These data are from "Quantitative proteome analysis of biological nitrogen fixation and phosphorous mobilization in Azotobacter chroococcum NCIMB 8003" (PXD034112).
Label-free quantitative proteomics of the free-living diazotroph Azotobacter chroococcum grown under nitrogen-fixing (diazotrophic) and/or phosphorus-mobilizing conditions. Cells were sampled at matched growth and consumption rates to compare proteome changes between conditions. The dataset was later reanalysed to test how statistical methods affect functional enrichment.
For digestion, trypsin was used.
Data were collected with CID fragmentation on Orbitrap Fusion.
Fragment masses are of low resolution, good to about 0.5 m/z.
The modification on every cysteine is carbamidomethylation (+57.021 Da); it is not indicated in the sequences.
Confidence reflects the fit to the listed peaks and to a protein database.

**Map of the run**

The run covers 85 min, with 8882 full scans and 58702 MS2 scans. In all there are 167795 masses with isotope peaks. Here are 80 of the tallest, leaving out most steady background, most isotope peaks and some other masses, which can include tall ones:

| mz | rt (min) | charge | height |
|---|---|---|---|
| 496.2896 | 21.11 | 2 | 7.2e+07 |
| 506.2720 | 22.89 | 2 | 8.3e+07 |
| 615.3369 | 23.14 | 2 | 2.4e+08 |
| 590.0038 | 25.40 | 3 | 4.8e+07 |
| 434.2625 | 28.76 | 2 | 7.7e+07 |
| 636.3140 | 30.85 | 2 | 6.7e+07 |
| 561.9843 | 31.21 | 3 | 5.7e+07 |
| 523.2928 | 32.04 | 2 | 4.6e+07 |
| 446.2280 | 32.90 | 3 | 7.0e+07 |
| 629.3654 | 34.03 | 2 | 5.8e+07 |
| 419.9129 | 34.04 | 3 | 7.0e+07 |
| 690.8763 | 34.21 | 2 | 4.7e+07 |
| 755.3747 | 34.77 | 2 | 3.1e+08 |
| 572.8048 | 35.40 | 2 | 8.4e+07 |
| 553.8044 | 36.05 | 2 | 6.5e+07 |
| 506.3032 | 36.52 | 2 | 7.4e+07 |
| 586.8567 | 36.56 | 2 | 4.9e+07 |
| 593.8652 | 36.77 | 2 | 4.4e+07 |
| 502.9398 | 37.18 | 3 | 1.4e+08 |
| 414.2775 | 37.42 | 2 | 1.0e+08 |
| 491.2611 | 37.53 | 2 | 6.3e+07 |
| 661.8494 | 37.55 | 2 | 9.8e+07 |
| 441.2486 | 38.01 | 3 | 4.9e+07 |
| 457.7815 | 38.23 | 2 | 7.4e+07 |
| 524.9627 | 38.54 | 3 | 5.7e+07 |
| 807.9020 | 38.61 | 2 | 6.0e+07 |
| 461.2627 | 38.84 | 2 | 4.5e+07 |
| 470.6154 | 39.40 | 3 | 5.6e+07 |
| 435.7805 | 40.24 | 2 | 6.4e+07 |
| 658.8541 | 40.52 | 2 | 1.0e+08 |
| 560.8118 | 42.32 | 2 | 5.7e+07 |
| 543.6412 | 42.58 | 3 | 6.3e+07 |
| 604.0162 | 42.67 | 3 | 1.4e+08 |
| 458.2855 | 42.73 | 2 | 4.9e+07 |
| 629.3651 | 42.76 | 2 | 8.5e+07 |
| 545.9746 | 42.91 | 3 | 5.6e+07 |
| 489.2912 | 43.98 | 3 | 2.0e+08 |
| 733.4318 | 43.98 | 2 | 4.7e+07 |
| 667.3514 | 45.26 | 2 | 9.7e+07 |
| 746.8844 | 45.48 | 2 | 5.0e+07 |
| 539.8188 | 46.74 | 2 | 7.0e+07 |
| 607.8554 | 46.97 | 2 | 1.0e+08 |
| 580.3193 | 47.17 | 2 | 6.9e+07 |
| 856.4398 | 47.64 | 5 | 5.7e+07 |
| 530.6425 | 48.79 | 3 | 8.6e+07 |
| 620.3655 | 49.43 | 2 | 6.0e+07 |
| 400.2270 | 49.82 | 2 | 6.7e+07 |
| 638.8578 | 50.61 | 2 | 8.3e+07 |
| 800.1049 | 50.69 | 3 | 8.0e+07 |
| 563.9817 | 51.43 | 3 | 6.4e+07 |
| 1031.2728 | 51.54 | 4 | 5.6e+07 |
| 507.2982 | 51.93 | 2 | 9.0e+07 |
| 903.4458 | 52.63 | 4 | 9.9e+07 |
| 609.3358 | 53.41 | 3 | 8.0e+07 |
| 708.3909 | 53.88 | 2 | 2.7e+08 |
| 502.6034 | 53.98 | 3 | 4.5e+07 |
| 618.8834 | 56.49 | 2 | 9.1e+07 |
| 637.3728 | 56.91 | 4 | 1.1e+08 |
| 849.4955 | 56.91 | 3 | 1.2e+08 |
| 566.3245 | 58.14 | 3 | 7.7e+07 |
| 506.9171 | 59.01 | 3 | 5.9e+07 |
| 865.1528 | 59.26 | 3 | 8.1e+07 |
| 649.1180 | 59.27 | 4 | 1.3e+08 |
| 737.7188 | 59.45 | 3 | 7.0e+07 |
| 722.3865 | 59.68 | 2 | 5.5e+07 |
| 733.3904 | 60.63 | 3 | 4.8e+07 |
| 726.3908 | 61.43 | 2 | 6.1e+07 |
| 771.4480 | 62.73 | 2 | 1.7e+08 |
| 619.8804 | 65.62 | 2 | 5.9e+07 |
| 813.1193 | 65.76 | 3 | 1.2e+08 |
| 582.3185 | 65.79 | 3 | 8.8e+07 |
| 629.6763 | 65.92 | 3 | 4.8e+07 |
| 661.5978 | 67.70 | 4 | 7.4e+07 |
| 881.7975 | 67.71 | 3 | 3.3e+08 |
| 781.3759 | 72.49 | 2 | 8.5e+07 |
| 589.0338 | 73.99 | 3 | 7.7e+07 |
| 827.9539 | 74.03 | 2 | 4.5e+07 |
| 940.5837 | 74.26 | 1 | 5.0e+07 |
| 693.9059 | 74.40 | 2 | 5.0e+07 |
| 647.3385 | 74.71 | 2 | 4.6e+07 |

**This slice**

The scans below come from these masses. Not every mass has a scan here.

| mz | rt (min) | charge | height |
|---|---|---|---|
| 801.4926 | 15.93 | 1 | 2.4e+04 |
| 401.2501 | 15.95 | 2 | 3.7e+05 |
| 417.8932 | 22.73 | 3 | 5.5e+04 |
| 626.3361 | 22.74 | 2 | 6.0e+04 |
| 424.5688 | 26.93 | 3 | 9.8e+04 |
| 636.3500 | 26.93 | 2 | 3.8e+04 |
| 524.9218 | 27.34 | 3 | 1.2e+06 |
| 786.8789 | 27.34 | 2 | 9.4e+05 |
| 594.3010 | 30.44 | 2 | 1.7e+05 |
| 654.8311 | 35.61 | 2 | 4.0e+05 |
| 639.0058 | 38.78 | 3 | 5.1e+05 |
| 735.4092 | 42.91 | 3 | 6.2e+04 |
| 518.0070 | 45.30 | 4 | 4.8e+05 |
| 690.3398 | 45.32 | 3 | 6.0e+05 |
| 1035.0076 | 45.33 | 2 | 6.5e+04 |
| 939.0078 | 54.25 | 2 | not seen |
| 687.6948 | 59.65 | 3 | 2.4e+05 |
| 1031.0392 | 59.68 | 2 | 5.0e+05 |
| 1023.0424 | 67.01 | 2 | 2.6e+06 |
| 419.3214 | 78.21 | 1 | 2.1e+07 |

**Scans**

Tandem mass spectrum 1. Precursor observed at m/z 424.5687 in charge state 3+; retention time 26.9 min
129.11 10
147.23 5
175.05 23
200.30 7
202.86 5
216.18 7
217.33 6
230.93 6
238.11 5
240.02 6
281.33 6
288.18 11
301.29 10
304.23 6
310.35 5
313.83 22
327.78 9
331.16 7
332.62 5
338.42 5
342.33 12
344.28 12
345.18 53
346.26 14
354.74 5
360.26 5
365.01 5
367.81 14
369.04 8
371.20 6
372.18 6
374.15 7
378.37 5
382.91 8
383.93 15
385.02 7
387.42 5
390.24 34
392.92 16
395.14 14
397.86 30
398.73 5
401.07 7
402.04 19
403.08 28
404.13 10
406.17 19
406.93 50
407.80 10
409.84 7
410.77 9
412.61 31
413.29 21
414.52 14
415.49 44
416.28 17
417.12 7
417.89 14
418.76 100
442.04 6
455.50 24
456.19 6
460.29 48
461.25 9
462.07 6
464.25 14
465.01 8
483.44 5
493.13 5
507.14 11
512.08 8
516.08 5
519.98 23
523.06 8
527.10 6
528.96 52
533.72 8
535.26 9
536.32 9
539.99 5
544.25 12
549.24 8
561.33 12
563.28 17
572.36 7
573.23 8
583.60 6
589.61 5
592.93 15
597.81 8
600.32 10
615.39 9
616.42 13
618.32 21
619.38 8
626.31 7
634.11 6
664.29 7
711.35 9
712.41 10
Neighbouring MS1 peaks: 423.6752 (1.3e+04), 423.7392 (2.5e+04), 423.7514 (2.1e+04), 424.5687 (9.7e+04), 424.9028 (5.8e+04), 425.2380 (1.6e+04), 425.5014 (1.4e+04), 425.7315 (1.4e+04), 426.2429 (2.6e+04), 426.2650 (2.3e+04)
Assigned peaks: 175.05 -> y1 | 216.18 -> b2 | 288.18 -> y2 | 327.78 -> b5^2+ | 344.28 -> b3 | 345.18 -> y3 | 406.93 -> b7^2+ | 418.76 -> parent-H2O^3+ | 460.29 -> y4 | 461.25 -> y4 M+1 | 464.25 -> b8^2+ | 507.14 -> b4 | 528.96 -> y9^2+ | 549.24 -> b10^2+ | 561.33 -> y5 | 592.93 -> y10^2+ | 618.32 -> y6 | 619.38 -> y6 M+1 | 711.35 -> b6
Peptide candidates:
  SKKYFGTDGIR - 99%

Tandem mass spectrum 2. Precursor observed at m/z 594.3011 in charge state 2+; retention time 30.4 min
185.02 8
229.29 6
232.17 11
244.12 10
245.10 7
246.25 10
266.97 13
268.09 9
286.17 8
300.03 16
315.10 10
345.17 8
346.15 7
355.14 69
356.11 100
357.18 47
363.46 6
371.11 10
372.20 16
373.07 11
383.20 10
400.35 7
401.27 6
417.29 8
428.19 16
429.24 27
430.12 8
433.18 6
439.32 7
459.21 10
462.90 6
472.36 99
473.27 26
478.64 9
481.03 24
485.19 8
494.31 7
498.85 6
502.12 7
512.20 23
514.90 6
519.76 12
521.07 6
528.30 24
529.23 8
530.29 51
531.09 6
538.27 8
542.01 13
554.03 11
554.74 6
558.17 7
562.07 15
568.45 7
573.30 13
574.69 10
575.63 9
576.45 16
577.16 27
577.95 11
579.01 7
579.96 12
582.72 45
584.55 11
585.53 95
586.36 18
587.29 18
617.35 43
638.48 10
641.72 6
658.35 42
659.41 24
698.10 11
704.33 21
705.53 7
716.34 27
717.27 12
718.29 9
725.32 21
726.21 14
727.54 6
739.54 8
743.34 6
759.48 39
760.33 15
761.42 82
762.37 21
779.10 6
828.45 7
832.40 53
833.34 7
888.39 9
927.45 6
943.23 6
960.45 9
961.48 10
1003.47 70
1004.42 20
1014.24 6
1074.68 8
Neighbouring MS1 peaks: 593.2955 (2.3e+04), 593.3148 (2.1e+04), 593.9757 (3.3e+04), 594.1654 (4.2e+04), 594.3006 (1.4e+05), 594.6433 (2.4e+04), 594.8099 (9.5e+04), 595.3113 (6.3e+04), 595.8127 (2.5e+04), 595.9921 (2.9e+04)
Assigned peaks: 185.02 -> b2 | 229.29 -> y2-NH3 | 246.25 -> y2 | 429.24 -> b4 | 430.12 -> b4 M+1 | 472.36 -> y4 | 473.27 -> y4 M+1 | 512.20 -> b5-H2O | 530.29 -> b5 | 531.09 -> b5 M+1 | 573.30 -> a6 | 585.53 -> parent-H2O^2+ | 587.29 -> y5 | 658.35 -> y6 | 659.41 -> y6 M+1 | 716.34 -> b7 | 717.27 -> b7 M+1 | 759.48 -> y7 | 760.33 -> y7 M+1 | 888.39 -> y8 | 1003.47 -> y9 | 1004.42 -> y9 M+1 | 1074.68 -> y10
Peptide candidates:
  IADETADPEVK - 99%

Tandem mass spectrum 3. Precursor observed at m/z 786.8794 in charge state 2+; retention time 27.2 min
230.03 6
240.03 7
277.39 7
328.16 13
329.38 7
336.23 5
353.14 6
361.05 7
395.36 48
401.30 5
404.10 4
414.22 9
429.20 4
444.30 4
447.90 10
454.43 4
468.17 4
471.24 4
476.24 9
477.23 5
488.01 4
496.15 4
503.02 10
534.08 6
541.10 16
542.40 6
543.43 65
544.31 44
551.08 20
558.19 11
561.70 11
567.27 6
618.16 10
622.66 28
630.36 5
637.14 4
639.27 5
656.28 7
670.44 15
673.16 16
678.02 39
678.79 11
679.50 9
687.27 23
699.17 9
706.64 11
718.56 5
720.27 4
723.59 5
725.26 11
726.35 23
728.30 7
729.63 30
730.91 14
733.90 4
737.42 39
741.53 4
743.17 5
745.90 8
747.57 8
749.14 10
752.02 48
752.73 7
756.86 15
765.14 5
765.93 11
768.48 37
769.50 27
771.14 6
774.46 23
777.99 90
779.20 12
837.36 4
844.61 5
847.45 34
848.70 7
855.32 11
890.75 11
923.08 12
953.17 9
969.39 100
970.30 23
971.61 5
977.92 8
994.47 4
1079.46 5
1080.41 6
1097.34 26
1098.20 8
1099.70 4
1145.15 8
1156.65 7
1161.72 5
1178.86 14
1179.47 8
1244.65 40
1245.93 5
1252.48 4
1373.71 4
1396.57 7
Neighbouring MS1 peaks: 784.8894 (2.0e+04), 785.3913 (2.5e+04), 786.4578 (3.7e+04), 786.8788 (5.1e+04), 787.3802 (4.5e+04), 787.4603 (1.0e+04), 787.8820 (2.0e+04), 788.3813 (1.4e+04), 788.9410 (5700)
Assigned peaks: 395.36 -> y3 | 476.24 -> b4 | 678.02 -> y11-H2O^2+ | 718.56 -> b6 | 726.35 -> y6 | 737.42 -> y12^2+ | 777.99 -> parent-H2O^2+ | 837.36 -> y7-H2O | 847.45 -> b7 | 855.32 -> y7 | 969.39 -> y8 | 970.30 -> y8 M+1 | 1079.46 -> y9-H2O | 1080.41 -> y9-NH3 | 1097.34 -> y9 | 1098.20 -> y9 M+1 | 1244.65 -> y10
Peptide candidates:
  VTQFKNEESDGYR - 99%

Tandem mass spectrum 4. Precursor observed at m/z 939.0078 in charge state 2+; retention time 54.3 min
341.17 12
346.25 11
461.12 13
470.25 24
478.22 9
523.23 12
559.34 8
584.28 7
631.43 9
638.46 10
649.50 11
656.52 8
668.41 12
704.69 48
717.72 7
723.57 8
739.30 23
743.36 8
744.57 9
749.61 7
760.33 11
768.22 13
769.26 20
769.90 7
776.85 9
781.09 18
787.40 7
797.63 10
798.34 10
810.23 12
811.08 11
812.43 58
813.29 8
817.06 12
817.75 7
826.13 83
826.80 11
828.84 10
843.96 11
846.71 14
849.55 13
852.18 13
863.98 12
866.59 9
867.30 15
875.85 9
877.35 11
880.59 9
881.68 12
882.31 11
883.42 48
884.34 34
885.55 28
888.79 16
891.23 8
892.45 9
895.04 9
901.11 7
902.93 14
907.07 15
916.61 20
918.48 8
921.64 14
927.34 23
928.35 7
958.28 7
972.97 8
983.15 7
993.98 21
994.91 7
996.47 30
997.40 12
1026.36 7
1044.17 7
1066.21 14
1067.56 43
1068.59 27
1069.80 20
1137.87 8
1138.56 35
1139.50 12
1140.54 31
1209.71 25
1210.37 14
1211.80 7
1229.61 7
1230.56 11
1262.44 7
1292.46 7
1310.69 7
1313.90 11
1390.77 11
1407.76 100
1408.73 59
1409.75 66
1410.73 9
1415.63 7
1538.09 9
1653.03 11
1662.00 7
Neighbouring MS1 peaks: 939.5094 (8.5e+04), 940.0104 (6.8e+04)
Assigned peaks: 341.17 -> b3 | 346.25 -> y3 | 461.12 -> y4 | 470.25 -> b4 | 668.41 -> b6 | 704.69 -> y14^2+ | 739.30 -> b7 | 812.43 -> y7 | 813.29 -> y7 M+1 | 826.13 -> y16^2+ | 883.42 -> y8 | 884.34 -> y8 M+1 | 996.47 -> y9 | 997.40 -> y9 M+1 | 1067.56 -> y10 | 1068.59 -> y10 M+1 | 1138.56 -> y11 | 1139.50 -> y11 M+1 | 1209.71 -> y12 | 1310.69 -> y13 | 1407.76 -> y14 | 1408.73 -> y14 M+1
Peptide candidates:
  IINEPTAAALAYGMDKAK - 99%

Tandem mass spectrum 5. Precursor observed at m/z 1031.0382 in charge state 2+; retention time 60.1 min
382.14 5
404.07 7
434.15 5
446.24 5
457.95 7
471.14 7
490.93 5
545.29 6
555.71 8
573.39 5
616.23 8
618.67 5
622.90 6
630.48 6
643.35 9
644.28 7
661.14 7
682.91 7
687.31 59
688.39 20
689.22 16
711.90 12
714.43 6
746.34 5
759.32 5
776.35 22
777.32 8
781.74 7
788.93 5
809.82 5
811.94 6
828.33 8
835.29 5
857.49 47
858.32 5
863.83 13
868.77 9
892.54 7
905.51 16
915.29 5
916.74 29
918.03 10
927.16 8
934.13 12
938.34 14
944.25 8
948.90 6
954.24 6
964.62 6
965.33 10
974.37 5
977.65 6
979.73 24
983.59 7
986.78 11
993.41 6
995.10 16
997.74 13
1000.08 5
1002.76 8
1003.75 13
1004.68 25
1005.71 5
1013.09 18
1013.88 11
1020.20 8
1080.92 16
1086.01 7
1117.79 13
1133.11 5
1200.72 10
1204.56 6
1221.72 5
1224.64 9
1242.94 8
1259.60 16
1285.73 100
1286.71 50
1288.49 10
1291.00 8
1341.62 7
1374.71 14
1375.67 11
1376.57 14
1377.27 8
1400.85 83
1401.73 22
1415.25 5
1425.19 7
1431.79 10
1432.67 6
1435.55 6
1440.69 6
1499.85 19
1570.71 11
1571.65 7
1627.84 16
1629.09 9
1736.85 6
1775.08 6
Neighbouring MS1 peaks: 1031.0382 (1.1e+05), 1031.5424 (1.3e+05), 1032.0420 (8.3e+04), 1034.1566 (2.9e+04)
Assigned peaks: 434.15 -> y4 | 545.29 -> b6-NH3 | 630.48 -> y6 | 643.35 -> b7-H2O | 687.31 -> y7 | 688.39 -> y7 M+1 | 759.32 -> b8-NH3 | 776.35 -> b8 | 777.32 -> b8 M+1 | 857.49 -> y9 | 858.32 -> y9 M+1 | 1004.68 -> y10 | 1005.71 -> y10 M+1 | 1117.79 -> y11 | 1204.56 -> b12 | 1285.73 -> y13 | 1286.71 -> y13 M+1 | 1374.71 -> b14 | 1375.67 -> b14 M+1 | 1400.85 -> y14 | 1401.73 -> y14 M+1 | 1431.79 -> b15 | 1432.67 -> b15 M+1 | 1499.85 -> y15 | 1570.71 -> y16 | 1571.65 -> y16 M+1 | 1627.84 -> b17
Peptide candidates:
  AYANAAVDPAIM(ox)GIGPVSATR - 99%

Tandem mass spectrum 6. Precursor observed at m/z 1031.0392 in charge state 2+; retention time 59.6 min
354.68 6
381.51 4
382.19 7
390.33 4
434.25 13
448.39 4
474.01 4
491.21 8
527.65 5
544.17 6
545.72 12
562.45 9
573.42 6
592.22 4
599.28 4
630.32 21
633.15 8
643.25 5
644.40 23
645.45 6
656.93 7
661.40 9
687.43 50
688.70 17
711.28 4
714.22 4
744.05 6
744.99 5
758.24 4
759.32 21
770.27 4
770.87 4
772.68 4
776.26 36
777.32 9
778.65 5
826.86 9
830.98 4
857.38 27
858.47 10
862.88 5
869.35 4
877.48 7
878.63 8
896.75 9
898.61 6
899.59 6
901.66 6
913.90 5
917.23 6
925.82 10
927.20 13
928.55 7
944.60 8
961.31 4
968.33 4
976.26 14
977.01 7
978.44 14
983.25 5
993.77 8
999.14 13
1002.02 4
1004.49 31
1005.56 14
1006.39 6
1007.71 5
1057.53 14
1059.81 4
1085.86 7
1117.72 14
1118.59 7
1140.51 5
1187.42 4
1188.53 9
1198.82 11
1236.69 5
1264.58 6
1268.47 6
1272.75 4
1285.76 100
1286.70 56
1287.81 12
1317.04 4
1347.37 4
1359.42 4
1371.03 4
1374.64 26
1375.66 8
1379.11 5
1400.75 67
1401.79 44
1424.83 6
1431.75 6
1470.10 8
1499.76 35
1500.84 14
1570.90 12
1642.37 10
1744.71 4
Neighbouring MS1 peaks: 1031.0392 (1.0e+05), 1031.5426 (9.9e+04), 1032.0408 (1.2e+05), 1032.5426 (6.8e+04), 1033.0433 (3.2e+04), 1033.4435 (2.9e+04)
The same precursor as scan 5. The peaks in common include that scan's y7, y9, y10, y11, y13, y14, y15 and y16.
Assigned peaks: 434.25 -> y4 | 491.21 -> b5 | 544.17 -> b6-H2O | 562.45 -> b6 | 630.32 -> y6 | 644.40 -> b7-NH3 | 645.45 -> b7-NH3 M+1 | 661.40 -> b7 | 687.43 -> y7 | 759.32 -> b8-NH3 | 776.26 -> b8 | 777.32 -> b8 M+1 | 857.38 -> y9 | 858.47 -> y9 M+1 | 878.63 -> y18^2+ | 1004.49 -> y10 | 1005.56 -> y10 M+1 | 1057.53 -> b11 | 1117.72 -> y11 | 1118.59 -> y11 M+1 | 1188.53 -> y12 | 1285.76 -> y13 | 1286.70 -> y13 M+1 | 1374.64 -> b14 | 1375.66 -> b14 M+1 | 1400.75 -> y14 | 1401.79 -> y14 M+1 | 1431.75 -> b15 | 1499.76 -> y15 | 1500.84 -> y15 M+1 | 1570.90 -> y16
Peptide candidates:
  AYANAAVDPAIM(ox)GIGPVSATR - 99%

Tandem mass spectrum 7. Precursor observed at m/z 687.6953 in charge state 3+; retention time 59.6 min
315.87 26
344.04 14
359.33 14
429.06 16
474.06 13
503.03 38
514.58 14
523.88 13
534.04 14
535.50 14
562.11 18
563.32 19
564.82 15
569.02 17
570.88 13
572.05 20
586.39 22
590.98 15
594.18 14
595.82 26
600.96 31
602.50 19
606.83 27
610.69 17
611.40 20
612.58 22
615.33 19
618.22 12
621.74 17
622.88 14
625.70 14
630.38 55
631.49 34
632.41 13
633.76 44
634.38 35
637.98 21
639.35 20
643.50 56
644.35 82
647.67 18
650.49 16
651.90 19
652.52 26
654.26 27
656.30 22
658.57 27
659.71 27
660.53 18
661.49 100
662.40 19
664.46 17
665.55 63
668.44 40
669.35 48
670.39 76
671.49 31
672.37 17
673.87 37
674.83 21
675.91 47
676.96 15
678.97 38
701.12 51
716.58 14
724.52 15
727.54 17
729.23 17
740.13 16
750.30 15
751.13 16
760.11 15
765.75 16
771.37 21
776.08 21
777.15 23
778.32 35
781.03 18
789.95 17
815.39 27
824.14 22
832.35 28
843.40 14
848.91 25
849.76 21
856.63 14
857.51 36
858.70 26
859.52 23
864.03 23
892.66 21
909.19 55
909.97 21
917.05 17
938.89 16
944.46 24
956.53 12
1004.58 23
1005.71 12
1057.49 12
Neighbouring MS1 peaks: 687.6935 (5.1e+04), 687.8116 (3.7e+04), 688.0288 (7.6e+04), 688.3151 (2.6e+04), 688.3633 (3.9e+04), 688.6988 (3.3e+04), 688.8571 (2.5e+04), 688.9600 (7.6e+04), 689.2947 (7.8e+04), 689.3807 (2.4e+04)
Same neutral mass as scan 6, in a different charge state and at about the same time. Shared peaks include scan 6's b7, b11, y6, y9 and y10.
Assigned peaks: 503.03 -> y10^2+ | 630.38 -> y6 | 643.50 -> y13^2+ | 661.49 -> b7 | 662.40 -> b7 M+1 | 678.97 -> b14-H2O^2+ | 701.12 -> y14^2+ | 716.58 -> b15^2+ | 857.51 -> y9 | 944.46 -> b10 | 1004.58 -> y10 | 1005.71 -> y10 M+1 | 1057.49 -> b11
Peptide candidates:
  AYANAAVDPAIM(ox)GIGPVSATR - 90%

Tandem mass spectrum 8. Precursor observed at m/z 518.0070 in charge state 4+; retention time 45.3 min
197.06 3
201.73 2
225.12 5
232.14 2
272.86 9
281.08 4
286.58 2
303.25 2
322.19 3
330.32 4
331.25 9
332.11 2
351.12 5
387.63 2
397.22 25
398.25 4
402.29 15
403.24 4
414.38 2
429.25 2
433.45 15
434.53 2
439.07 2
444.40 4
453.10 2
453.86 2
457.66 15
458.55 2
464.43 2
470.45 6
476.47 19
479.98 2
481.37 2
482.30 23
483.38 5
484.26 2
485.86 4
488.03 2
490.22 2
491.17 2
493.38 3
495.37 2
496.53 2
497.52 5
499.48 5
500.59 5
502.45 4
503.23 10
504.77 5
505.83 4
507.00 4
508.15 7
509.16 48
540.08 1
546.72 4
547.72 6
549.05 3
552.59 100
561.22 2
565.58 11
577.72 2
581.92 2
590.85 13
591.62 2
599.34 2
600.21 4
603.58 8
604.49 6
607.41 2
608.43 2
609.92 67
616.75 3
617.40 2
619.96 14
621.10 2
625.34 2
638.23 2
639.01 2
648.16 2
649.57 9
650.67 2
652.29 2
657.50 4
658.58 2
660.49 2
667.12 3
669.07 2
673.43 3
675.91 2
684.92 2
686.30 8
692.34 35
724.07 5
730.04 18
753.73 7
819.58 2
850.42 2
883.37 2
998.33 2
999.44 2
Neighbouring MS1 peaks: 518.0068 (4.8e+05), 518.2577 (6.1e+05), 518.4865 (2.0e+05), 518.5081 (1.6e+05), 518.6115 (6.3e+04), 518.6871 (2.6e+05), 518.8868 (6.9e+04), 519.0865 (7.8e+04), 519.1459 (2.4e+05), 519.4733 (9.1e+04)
Assigned peaks: 272.86 -> y4^2+ | 303.25 -> y2 | 397.22 -> b4-H2O | 398.25 -> b4-H2O M+1 | 433.45 -> y11^3+ | 476.47 -> y12^3+ | 552.59 -> y9^2+ or y14^3+ | 590.85 -> y15^3+ | 609.92 -> y16^3+ | 649.57 -> y11^2+
Peptide candidates:
  ELGDIDEGHSEIDDLKQR - 99%

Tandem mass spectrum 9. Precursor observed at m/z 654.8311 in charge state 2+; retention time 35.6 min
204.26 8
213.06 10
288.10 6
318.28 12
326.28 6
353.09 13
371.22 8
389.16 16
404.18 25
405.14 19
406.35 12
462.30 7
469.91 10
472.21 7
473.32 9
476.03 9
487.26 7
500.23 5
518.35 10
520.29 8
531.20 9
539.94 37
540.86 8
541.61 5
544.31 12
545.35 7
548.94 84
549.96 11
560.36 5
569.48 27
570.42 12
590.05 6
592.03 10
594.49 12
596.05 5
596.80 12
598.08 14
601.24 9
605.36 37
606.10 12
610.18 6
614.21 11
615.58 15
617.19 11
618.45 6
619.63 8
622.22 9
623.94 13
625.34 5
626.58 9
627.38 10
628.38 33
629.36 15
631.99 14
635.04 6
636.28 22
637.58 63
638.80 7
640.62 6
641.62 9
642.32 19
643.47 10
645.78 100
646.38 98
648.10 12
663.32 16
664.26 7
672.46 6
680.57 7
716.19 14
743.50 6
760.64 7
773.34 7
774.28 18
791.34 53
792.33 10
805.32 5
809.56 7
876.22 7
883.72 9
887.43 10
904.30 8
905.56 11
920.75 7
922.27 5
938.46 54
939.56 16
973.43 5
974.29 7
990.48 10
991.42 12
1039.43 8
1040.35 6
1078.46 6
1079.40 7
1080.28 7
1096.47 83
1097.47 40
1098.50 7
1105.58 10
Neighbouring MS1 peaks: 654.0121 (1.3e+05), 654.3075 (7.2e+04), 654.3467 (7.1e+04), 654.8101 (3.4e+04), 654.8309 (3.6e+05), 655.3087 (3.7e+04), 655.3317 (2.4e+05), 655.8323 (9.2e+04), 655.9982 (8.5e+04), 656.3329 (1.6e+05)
Assigned peaks: none made
Peptide candidates: no confident match

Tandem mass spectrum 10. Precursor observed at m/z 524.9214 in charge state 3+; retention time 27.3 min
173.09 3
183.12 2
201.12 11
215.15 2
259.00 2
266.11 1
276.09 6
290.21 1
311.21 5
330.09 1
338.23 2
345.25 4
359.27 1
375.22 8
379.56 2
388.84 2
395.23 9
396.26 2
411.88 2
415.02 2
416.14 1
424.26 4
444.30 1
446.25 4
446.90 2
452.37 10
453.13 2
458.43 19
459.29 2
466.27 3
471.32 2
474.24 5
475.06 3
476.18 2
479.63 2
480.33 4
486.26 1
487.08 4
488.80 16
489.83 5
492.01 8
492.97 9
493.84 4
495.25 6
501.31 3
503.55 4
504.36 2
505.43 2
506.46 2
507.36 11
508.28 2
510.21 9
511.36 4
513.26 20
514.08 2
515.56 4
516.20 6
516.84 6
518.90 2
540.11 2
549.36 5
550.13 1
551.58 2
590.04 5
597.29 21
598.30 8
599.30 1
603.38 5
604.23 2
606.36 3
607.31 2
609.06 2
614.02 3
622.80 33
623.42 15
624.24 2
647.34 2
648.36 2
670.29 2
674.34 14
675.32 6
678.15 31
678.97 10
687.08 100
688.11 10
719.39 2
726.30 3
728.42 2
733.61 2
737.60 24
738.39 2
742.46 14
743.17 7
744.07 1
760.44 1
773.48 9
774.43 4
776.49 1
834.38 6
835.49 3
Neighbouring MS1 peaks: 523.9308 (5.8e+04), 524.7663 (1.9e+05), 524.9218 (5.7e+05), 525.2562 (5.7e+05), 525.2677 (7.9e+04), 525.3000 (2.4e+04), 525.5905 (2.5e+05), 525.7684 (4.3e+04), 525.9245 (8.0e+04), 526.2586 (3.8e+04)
The same neutral mass as scan 3, in a different charge state and at about the same time. The peaks in common include that scan's y3, y6 and y12^2+.
Assigned peaks: 173.09 -> a2 | 201.12 -> b2 | 311.21 -> b3-H2O | 395.23 -> y3 | 396.26 -> y3 M+1 | 424.26 -> b7^2+ | 458.43 -> y11^3+ or b4-H2O | 488.80 -> b8^2+ | 492.01 -> y12^3+ | 510.21 -> y4 | 511.36 -> y4 M+1 | 549.36 -> y9^2+ | 597.29 -> y5 | 598.30 -> y5 M+1 | 622.80 -> y10^2+ | 687.08 -> y11^2+ | 726.30 -> y6 | 737.60 -> y12^2+
Peptide candidates:
  VTQFKNEESDGYR - 99%

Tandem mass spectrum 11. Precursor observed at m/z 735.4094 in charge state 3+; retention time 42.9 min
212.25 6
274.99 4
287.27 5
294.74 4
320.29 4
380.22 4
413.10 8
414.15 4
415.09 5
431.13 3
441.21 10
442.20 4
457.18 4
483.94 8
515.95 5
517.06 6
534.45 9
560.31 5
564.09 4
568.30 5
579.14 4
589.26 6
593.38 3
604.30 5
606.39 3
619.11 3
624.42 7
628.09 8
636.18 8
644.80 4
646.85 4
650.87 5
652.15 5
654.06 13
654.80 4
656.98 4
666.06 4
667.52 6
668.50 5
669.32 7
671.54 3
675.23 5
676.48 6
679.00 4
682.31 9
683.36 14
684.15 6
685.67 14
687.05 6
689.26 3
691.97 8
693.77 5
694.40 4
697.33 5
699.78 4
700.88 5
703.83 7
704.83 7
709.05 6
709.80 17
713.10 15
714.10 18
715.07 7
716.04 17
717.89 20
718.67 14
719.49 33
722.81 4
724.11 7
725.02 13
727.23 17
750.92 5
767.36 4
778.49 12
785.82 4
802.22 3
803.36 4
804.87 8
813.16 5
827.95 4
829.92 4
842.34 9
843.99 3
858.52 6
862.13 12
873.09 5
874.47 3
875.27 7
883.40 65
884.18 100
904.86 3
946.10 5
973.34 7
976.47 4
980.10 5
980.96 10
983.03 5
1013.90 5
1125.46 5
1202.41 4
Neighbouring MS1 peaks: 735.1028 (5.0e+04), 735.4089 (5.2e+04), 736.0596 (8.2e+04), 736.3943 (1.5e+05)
Assigned peaks: none made
Peptide candidates: not identified

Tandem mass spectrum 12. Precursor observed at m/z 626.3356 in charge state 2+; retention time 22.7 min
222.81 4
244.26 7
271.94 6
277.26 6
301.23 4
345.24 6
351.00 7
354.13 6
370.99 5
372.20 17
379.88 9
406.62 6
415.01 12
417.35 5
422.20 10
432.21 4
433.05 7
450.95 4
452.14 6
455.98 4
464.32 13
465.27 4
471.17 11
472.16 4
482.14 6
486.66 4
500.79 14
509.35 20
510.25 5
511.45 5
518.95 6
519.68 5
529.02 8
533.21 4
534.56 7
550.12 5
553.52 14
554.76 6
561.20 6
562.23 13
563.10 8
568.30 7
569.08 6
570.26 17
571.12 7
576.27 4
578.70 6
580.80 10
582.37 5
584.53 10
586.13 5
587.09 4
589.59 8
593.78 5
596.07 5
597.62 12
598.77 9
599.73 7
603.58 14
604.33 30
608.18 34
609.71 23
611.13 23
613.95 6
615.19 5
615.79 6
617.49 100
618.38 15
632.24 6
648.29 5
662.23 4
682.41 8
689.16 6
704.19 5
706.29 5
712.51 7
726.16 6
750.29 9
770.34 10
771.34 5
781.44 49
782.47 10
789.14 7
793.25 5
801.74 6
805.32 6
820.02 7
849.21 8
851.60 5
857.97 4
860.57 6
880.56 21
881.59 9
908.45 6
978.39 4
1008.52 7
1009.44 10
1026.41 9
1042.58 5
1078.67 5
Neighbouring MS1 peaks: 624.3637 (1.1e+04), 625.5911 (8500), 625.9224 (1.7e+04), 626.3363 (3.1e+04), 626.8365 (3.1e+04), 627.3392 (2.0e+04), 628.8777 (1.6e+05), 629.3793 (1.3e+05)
Assigned peaks: 244.26 -> y2 | 345.24 -> y3 | 354.13 -> b3-H2O | 372.20 -> b3 | 464.32 -> y4-H2O | 471.17 -> b4 | 472.16 -> b4 M+1 | 509.35 -> y9^2+ | 570.26 -> b5 | 571.12 -> b5 M+1 | 611.13 -> y5 | 617.49 -> parent-H2O^2+ | 682.41 -> y6 | 770.34 -> b7 | 771.34 -> b7 M+1 | 781.44 -> y7 | 782.47 -> y7 M+1 | 880.56 -> y8 | 881.59 -> y8 M+1 | 1008.52 -> b9
Peptide candidates:
  FSHVVAEHTPK - 99%

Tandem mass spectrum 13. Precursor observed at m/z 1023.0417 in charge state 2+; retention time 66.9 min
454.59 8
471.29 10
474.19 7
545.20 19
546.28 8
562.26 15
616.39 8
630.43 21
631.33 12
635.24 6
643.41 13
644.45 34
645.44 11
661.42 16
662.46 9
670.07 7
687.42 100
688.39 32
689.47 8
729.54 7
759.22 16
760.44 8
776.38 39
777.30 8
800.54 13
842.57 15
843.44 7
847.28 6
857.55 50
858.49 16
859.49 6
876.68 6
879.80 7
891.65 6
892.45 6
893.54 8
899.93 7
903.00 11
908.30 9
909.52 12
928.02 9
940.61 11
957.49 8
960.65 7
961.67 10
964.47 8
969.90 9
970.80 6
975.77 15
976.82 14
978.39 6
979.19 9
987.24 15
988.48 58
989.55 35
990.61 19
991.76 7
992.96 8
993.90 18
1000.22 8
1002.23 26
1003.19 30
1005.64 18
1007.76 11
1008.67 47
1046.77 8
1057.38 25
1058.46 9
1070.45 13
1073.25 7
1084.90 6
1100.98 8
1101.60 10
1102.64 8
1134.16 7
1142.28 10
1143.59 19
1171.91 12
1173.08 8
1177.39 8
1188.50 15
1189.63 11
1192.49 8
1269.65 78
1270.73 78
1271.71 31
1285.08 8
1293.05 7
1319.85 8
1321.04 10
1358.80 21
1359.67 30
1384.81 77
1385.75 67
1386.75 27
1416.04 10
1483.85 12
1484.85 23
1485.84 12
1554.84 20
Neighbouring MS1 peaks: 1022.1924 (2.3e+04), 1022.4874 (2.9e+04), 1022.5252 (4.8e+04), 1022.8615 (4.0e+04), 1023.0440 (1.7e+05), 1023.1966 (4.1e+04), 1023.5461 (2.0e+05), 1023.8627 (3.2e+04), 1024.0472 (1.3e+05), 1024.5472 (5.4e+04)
Against scan 5, this peptide measures about 15.99 Da lighter. Recurring here: scan 5's b8, y6, y7 and y9. Shifted by that mass: that scan's b12 to 1188.50, b14 to 1358.80, y10 to 988.48, y11 to 1101.60, y13 to 1269.65.
Assigned peaks: 474.19 -> b5-NH3 | 545.20 -> b6-NH3 | 546.28 -> b6-NH3 M+1 | 562.26 -> b6 | 630.43 -> y6 | 643.41 -> b7-H2O | 661.42 -> b7 | 662.46 -> b7 M+1 | 687.42 -> y7 | 688.39 -> y7 M+1 | 776.38 -> b8 | 777.30 -> b8 M+1 | 800.54 -> y8 | 857.55 -> y9 | 858.49 -> y9 M+1 | 988.48 -> y10 | 989.55 -> y10 M+1 | 1101.60 -> y11 | 1102.64 -> y11 M+1 | 1188.50 -> b12 | 1189.63 -> b12 M+1 | 1269.65 -> y13 | 1270.73 -> y13 M+1 | 1358.80 -> b14 | 1384.81 -> y14 | 1385.75 -> y14 M+1 | 1483.85 -> y15 | 1554.84 -> y16
Peptide candidates:
  AYANAAVDPAIMGIGPVSATR - 99%

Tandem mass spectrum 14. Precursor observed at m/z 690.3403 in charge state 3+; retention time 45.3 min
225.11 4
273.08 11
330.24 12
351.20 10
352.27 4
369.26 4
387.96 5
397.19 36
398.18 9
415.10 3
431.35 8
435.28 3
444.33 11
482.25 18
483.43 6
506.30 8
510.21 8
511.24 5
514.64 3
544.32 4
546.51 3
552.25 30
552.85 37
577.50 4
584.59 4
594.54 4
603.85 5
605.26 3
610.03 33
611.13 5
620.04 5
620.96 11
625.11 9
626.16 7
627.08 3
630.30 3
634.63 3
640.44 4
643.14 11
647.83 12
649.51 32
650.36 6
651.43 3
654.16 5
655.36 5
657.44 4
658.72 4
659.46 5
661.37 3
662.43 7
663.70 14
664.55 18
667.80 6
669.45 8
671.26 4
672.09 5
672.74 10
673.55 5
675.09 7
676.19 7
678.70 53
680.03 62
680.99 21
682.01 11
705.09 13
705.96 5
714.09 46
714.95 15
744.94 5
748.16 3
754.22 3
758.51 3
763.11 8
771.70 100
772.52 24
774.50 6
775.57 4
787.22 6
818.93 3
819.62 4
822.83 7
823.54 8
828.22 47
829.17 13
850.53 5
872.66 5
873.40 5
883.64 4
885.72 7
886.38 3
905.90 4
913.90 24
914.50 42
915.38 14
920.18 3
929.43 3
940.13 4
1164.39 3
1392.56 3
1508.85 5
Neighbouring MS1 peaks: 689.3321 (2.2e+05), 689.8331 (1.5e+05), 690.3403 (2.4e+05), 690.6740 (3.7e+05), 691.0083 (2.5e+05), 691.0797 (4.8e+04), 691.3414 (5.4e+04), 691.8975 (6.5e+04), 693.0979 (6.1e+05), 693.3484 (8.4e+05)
The same neutral mass as scan 8, at another charge and at about the same time. Recurring here: scan 8's y4^2+, y11^2+ and y16^3+.
Assigned peaks: 225.11 -> b2-H2O | 273.08 -> y4^2+ | 330.24 -> y5^2+ | 397.19 -> b4-H2O | 398.18 -> b4-H2O M+1 | 415.10 -> b4 | 431.35 -> y3 | 444.33 -> y7^2+ | 510.21 -> b5-H2O | 544.32 -> y4 | 552.25 -> y9^2+ | 610.03 -> y16^3+ | 620.96 -> y10^2+ | 643.14 -> b6 | 649.51 -> y11^2+ | 659.46 -> y5 | 705.09 -> y12-H2O^2+ | 714.09 -> y12^2+ | 771.70 -> y13^2+ | 774.50 -> y6 | 828.22 -> y14^2+ | 913.90 -> y16^2+
Peptide candidates:
  ELGDIDEGHSEIDDLKQR - 99%

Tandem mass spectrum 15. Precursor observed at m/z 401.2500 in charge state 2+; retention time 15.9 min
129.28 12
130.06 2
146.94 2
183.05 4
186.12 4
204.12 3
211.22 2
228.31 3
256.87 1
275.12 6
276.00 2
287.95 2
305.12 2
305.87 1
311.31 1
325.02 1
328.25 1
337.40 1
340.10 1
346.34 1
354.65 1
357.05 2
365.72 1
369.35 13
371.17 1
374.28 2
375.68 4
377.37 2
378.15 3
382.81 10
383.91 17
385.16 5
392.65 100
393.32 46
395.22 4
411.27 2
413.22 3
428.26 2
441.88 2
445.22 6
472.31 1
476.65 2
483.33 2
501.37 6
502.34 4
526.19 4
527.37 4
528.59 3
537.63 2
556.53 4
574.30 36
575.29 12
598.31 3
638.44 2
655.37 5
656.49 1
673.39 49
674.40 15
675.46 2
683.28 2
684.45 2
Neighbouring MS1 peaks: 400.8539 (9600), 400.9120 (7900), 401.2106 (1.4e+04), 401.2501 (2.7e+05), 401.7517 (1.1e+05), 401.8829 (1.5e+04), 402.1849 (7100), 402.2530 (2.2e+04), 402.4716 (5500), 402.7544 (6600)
Assigned peaks: 186.12 -> y2-H2O | 204.12 -> y2 | 228.31 -> b2 | 275.12 -> y3 | 392.65 -> parent-H2O^2+ | 411.27 -> b4-NH3 | 445.22 -> y5 | 527.37 -> b5 | 574.30 -> y6 | 575.29 -> y6 M+1 | 598.31 -> b6 | 673.39 -> y7 | 674.40 -> y7 M+1
Peptide candidates:
  KVEAVAGK - 99%

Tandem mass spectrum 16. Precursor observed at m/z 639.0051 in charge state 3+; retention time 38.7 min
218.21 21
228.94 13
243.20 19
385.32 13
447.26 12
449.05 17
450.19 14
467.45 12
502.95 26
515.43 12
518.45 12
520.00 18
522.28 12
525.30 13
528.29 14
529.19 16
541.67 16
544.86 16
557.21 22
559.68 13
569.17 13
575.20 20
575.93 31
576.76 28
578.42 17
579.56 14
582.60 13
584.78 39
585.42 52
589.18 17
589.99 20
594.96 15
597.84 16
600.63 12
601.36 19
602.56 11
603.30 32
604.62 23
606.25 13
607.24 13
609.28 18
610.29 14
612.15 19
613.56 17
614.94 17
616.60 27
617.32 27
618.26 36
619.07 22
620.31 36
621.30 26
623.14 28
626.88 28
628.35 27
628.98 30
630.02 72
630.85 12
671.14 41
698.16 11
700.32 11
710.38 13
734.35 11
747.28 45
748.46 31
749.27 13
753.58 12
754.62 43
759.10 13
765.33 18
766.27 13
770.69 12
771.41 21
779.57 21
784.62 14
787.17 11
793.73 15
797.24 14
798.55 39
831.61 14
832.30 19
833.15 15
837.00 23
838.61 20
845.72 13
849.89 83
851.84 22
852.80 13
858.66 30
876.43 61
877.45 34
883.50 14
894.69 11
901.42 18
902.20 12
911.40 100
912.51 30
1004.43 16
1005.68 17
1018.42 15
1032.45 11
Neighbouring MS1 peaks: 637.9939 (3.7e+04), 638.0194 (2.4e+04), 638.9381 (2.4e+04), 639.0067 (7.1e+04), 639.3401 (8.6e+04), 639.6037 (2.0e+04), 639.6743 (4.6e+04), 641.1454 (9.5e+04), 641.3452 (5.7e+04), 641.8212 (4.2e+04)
Assigned peaks: 218.21 -> y2 | 243.20 -> b2 | 502.95 -> y9^2+ | 575.20 -> y5 | 584.78 -> b10^2+ | 585.42 -> b5 | 613.56 -> b11^2+ | 671.14 -> b12^2+ | 747.28 -> y7 | 779.57 -> y14^2+ | 798.55 -> b7 | 837.00 -> y15^2+ | 849.89 -> b15^2+ | 876.43 -> y8 | 877.45 -> y8 M+1 | 911.40 -> b8 | 912.51 -> b8 M+1 | 1004.43 -> y9
Peptide candidates:
  VE(me)DARNVLKEGDEVEAK - 75%
  other - 25%

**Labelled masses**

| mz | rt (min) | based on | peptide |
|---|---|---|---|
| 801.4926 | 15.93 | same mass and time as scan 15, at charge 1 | KVEAVAGK |
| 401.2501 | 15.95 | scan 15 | KVEAVAGK |
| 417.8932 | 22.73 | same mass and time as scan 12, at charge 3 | FSHVVAEHTPK |
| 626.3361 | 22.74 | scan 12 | FSHVVAEHTPK |
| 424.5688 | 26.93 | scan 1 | SKKYFGTDGIR |
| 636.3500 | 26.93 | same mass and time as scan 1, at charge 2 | SKKYFGTDGIR |
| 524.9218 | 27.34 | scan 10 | VTQFKNEESDGYR |
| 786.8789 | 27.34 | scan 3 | VTQFKNEESDGYR |
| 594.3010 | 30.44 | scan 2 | IADETADPEVK |
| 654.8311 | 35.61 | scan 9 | unknown |
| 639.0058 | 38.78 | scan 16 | VE(me)DARNVLKEGDEVEAK (uncertain) |
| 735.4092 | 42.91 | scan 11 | unknown |
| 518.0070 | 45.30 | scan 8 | ELGDIDEGHSEIDDLKQR |
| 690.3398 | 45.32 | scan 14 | ELGDIDEGHSEIDDLKQR |
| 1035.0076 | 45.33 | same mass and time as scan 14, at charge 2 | ELGDIDEGHSEIDDLKQR |
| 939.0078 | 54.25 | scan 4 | IINEPTAAALAYGMDKAK |
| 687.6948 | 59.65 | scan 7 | AYANAAVDPAIM(ox)GIGPVSATR |
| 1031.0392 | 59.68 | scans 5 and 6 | AYANAAVDPAIM(ox)GIGPVSATR |
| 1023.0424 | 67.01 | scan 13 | AYANAAVDPAIMGIGPVSATR |
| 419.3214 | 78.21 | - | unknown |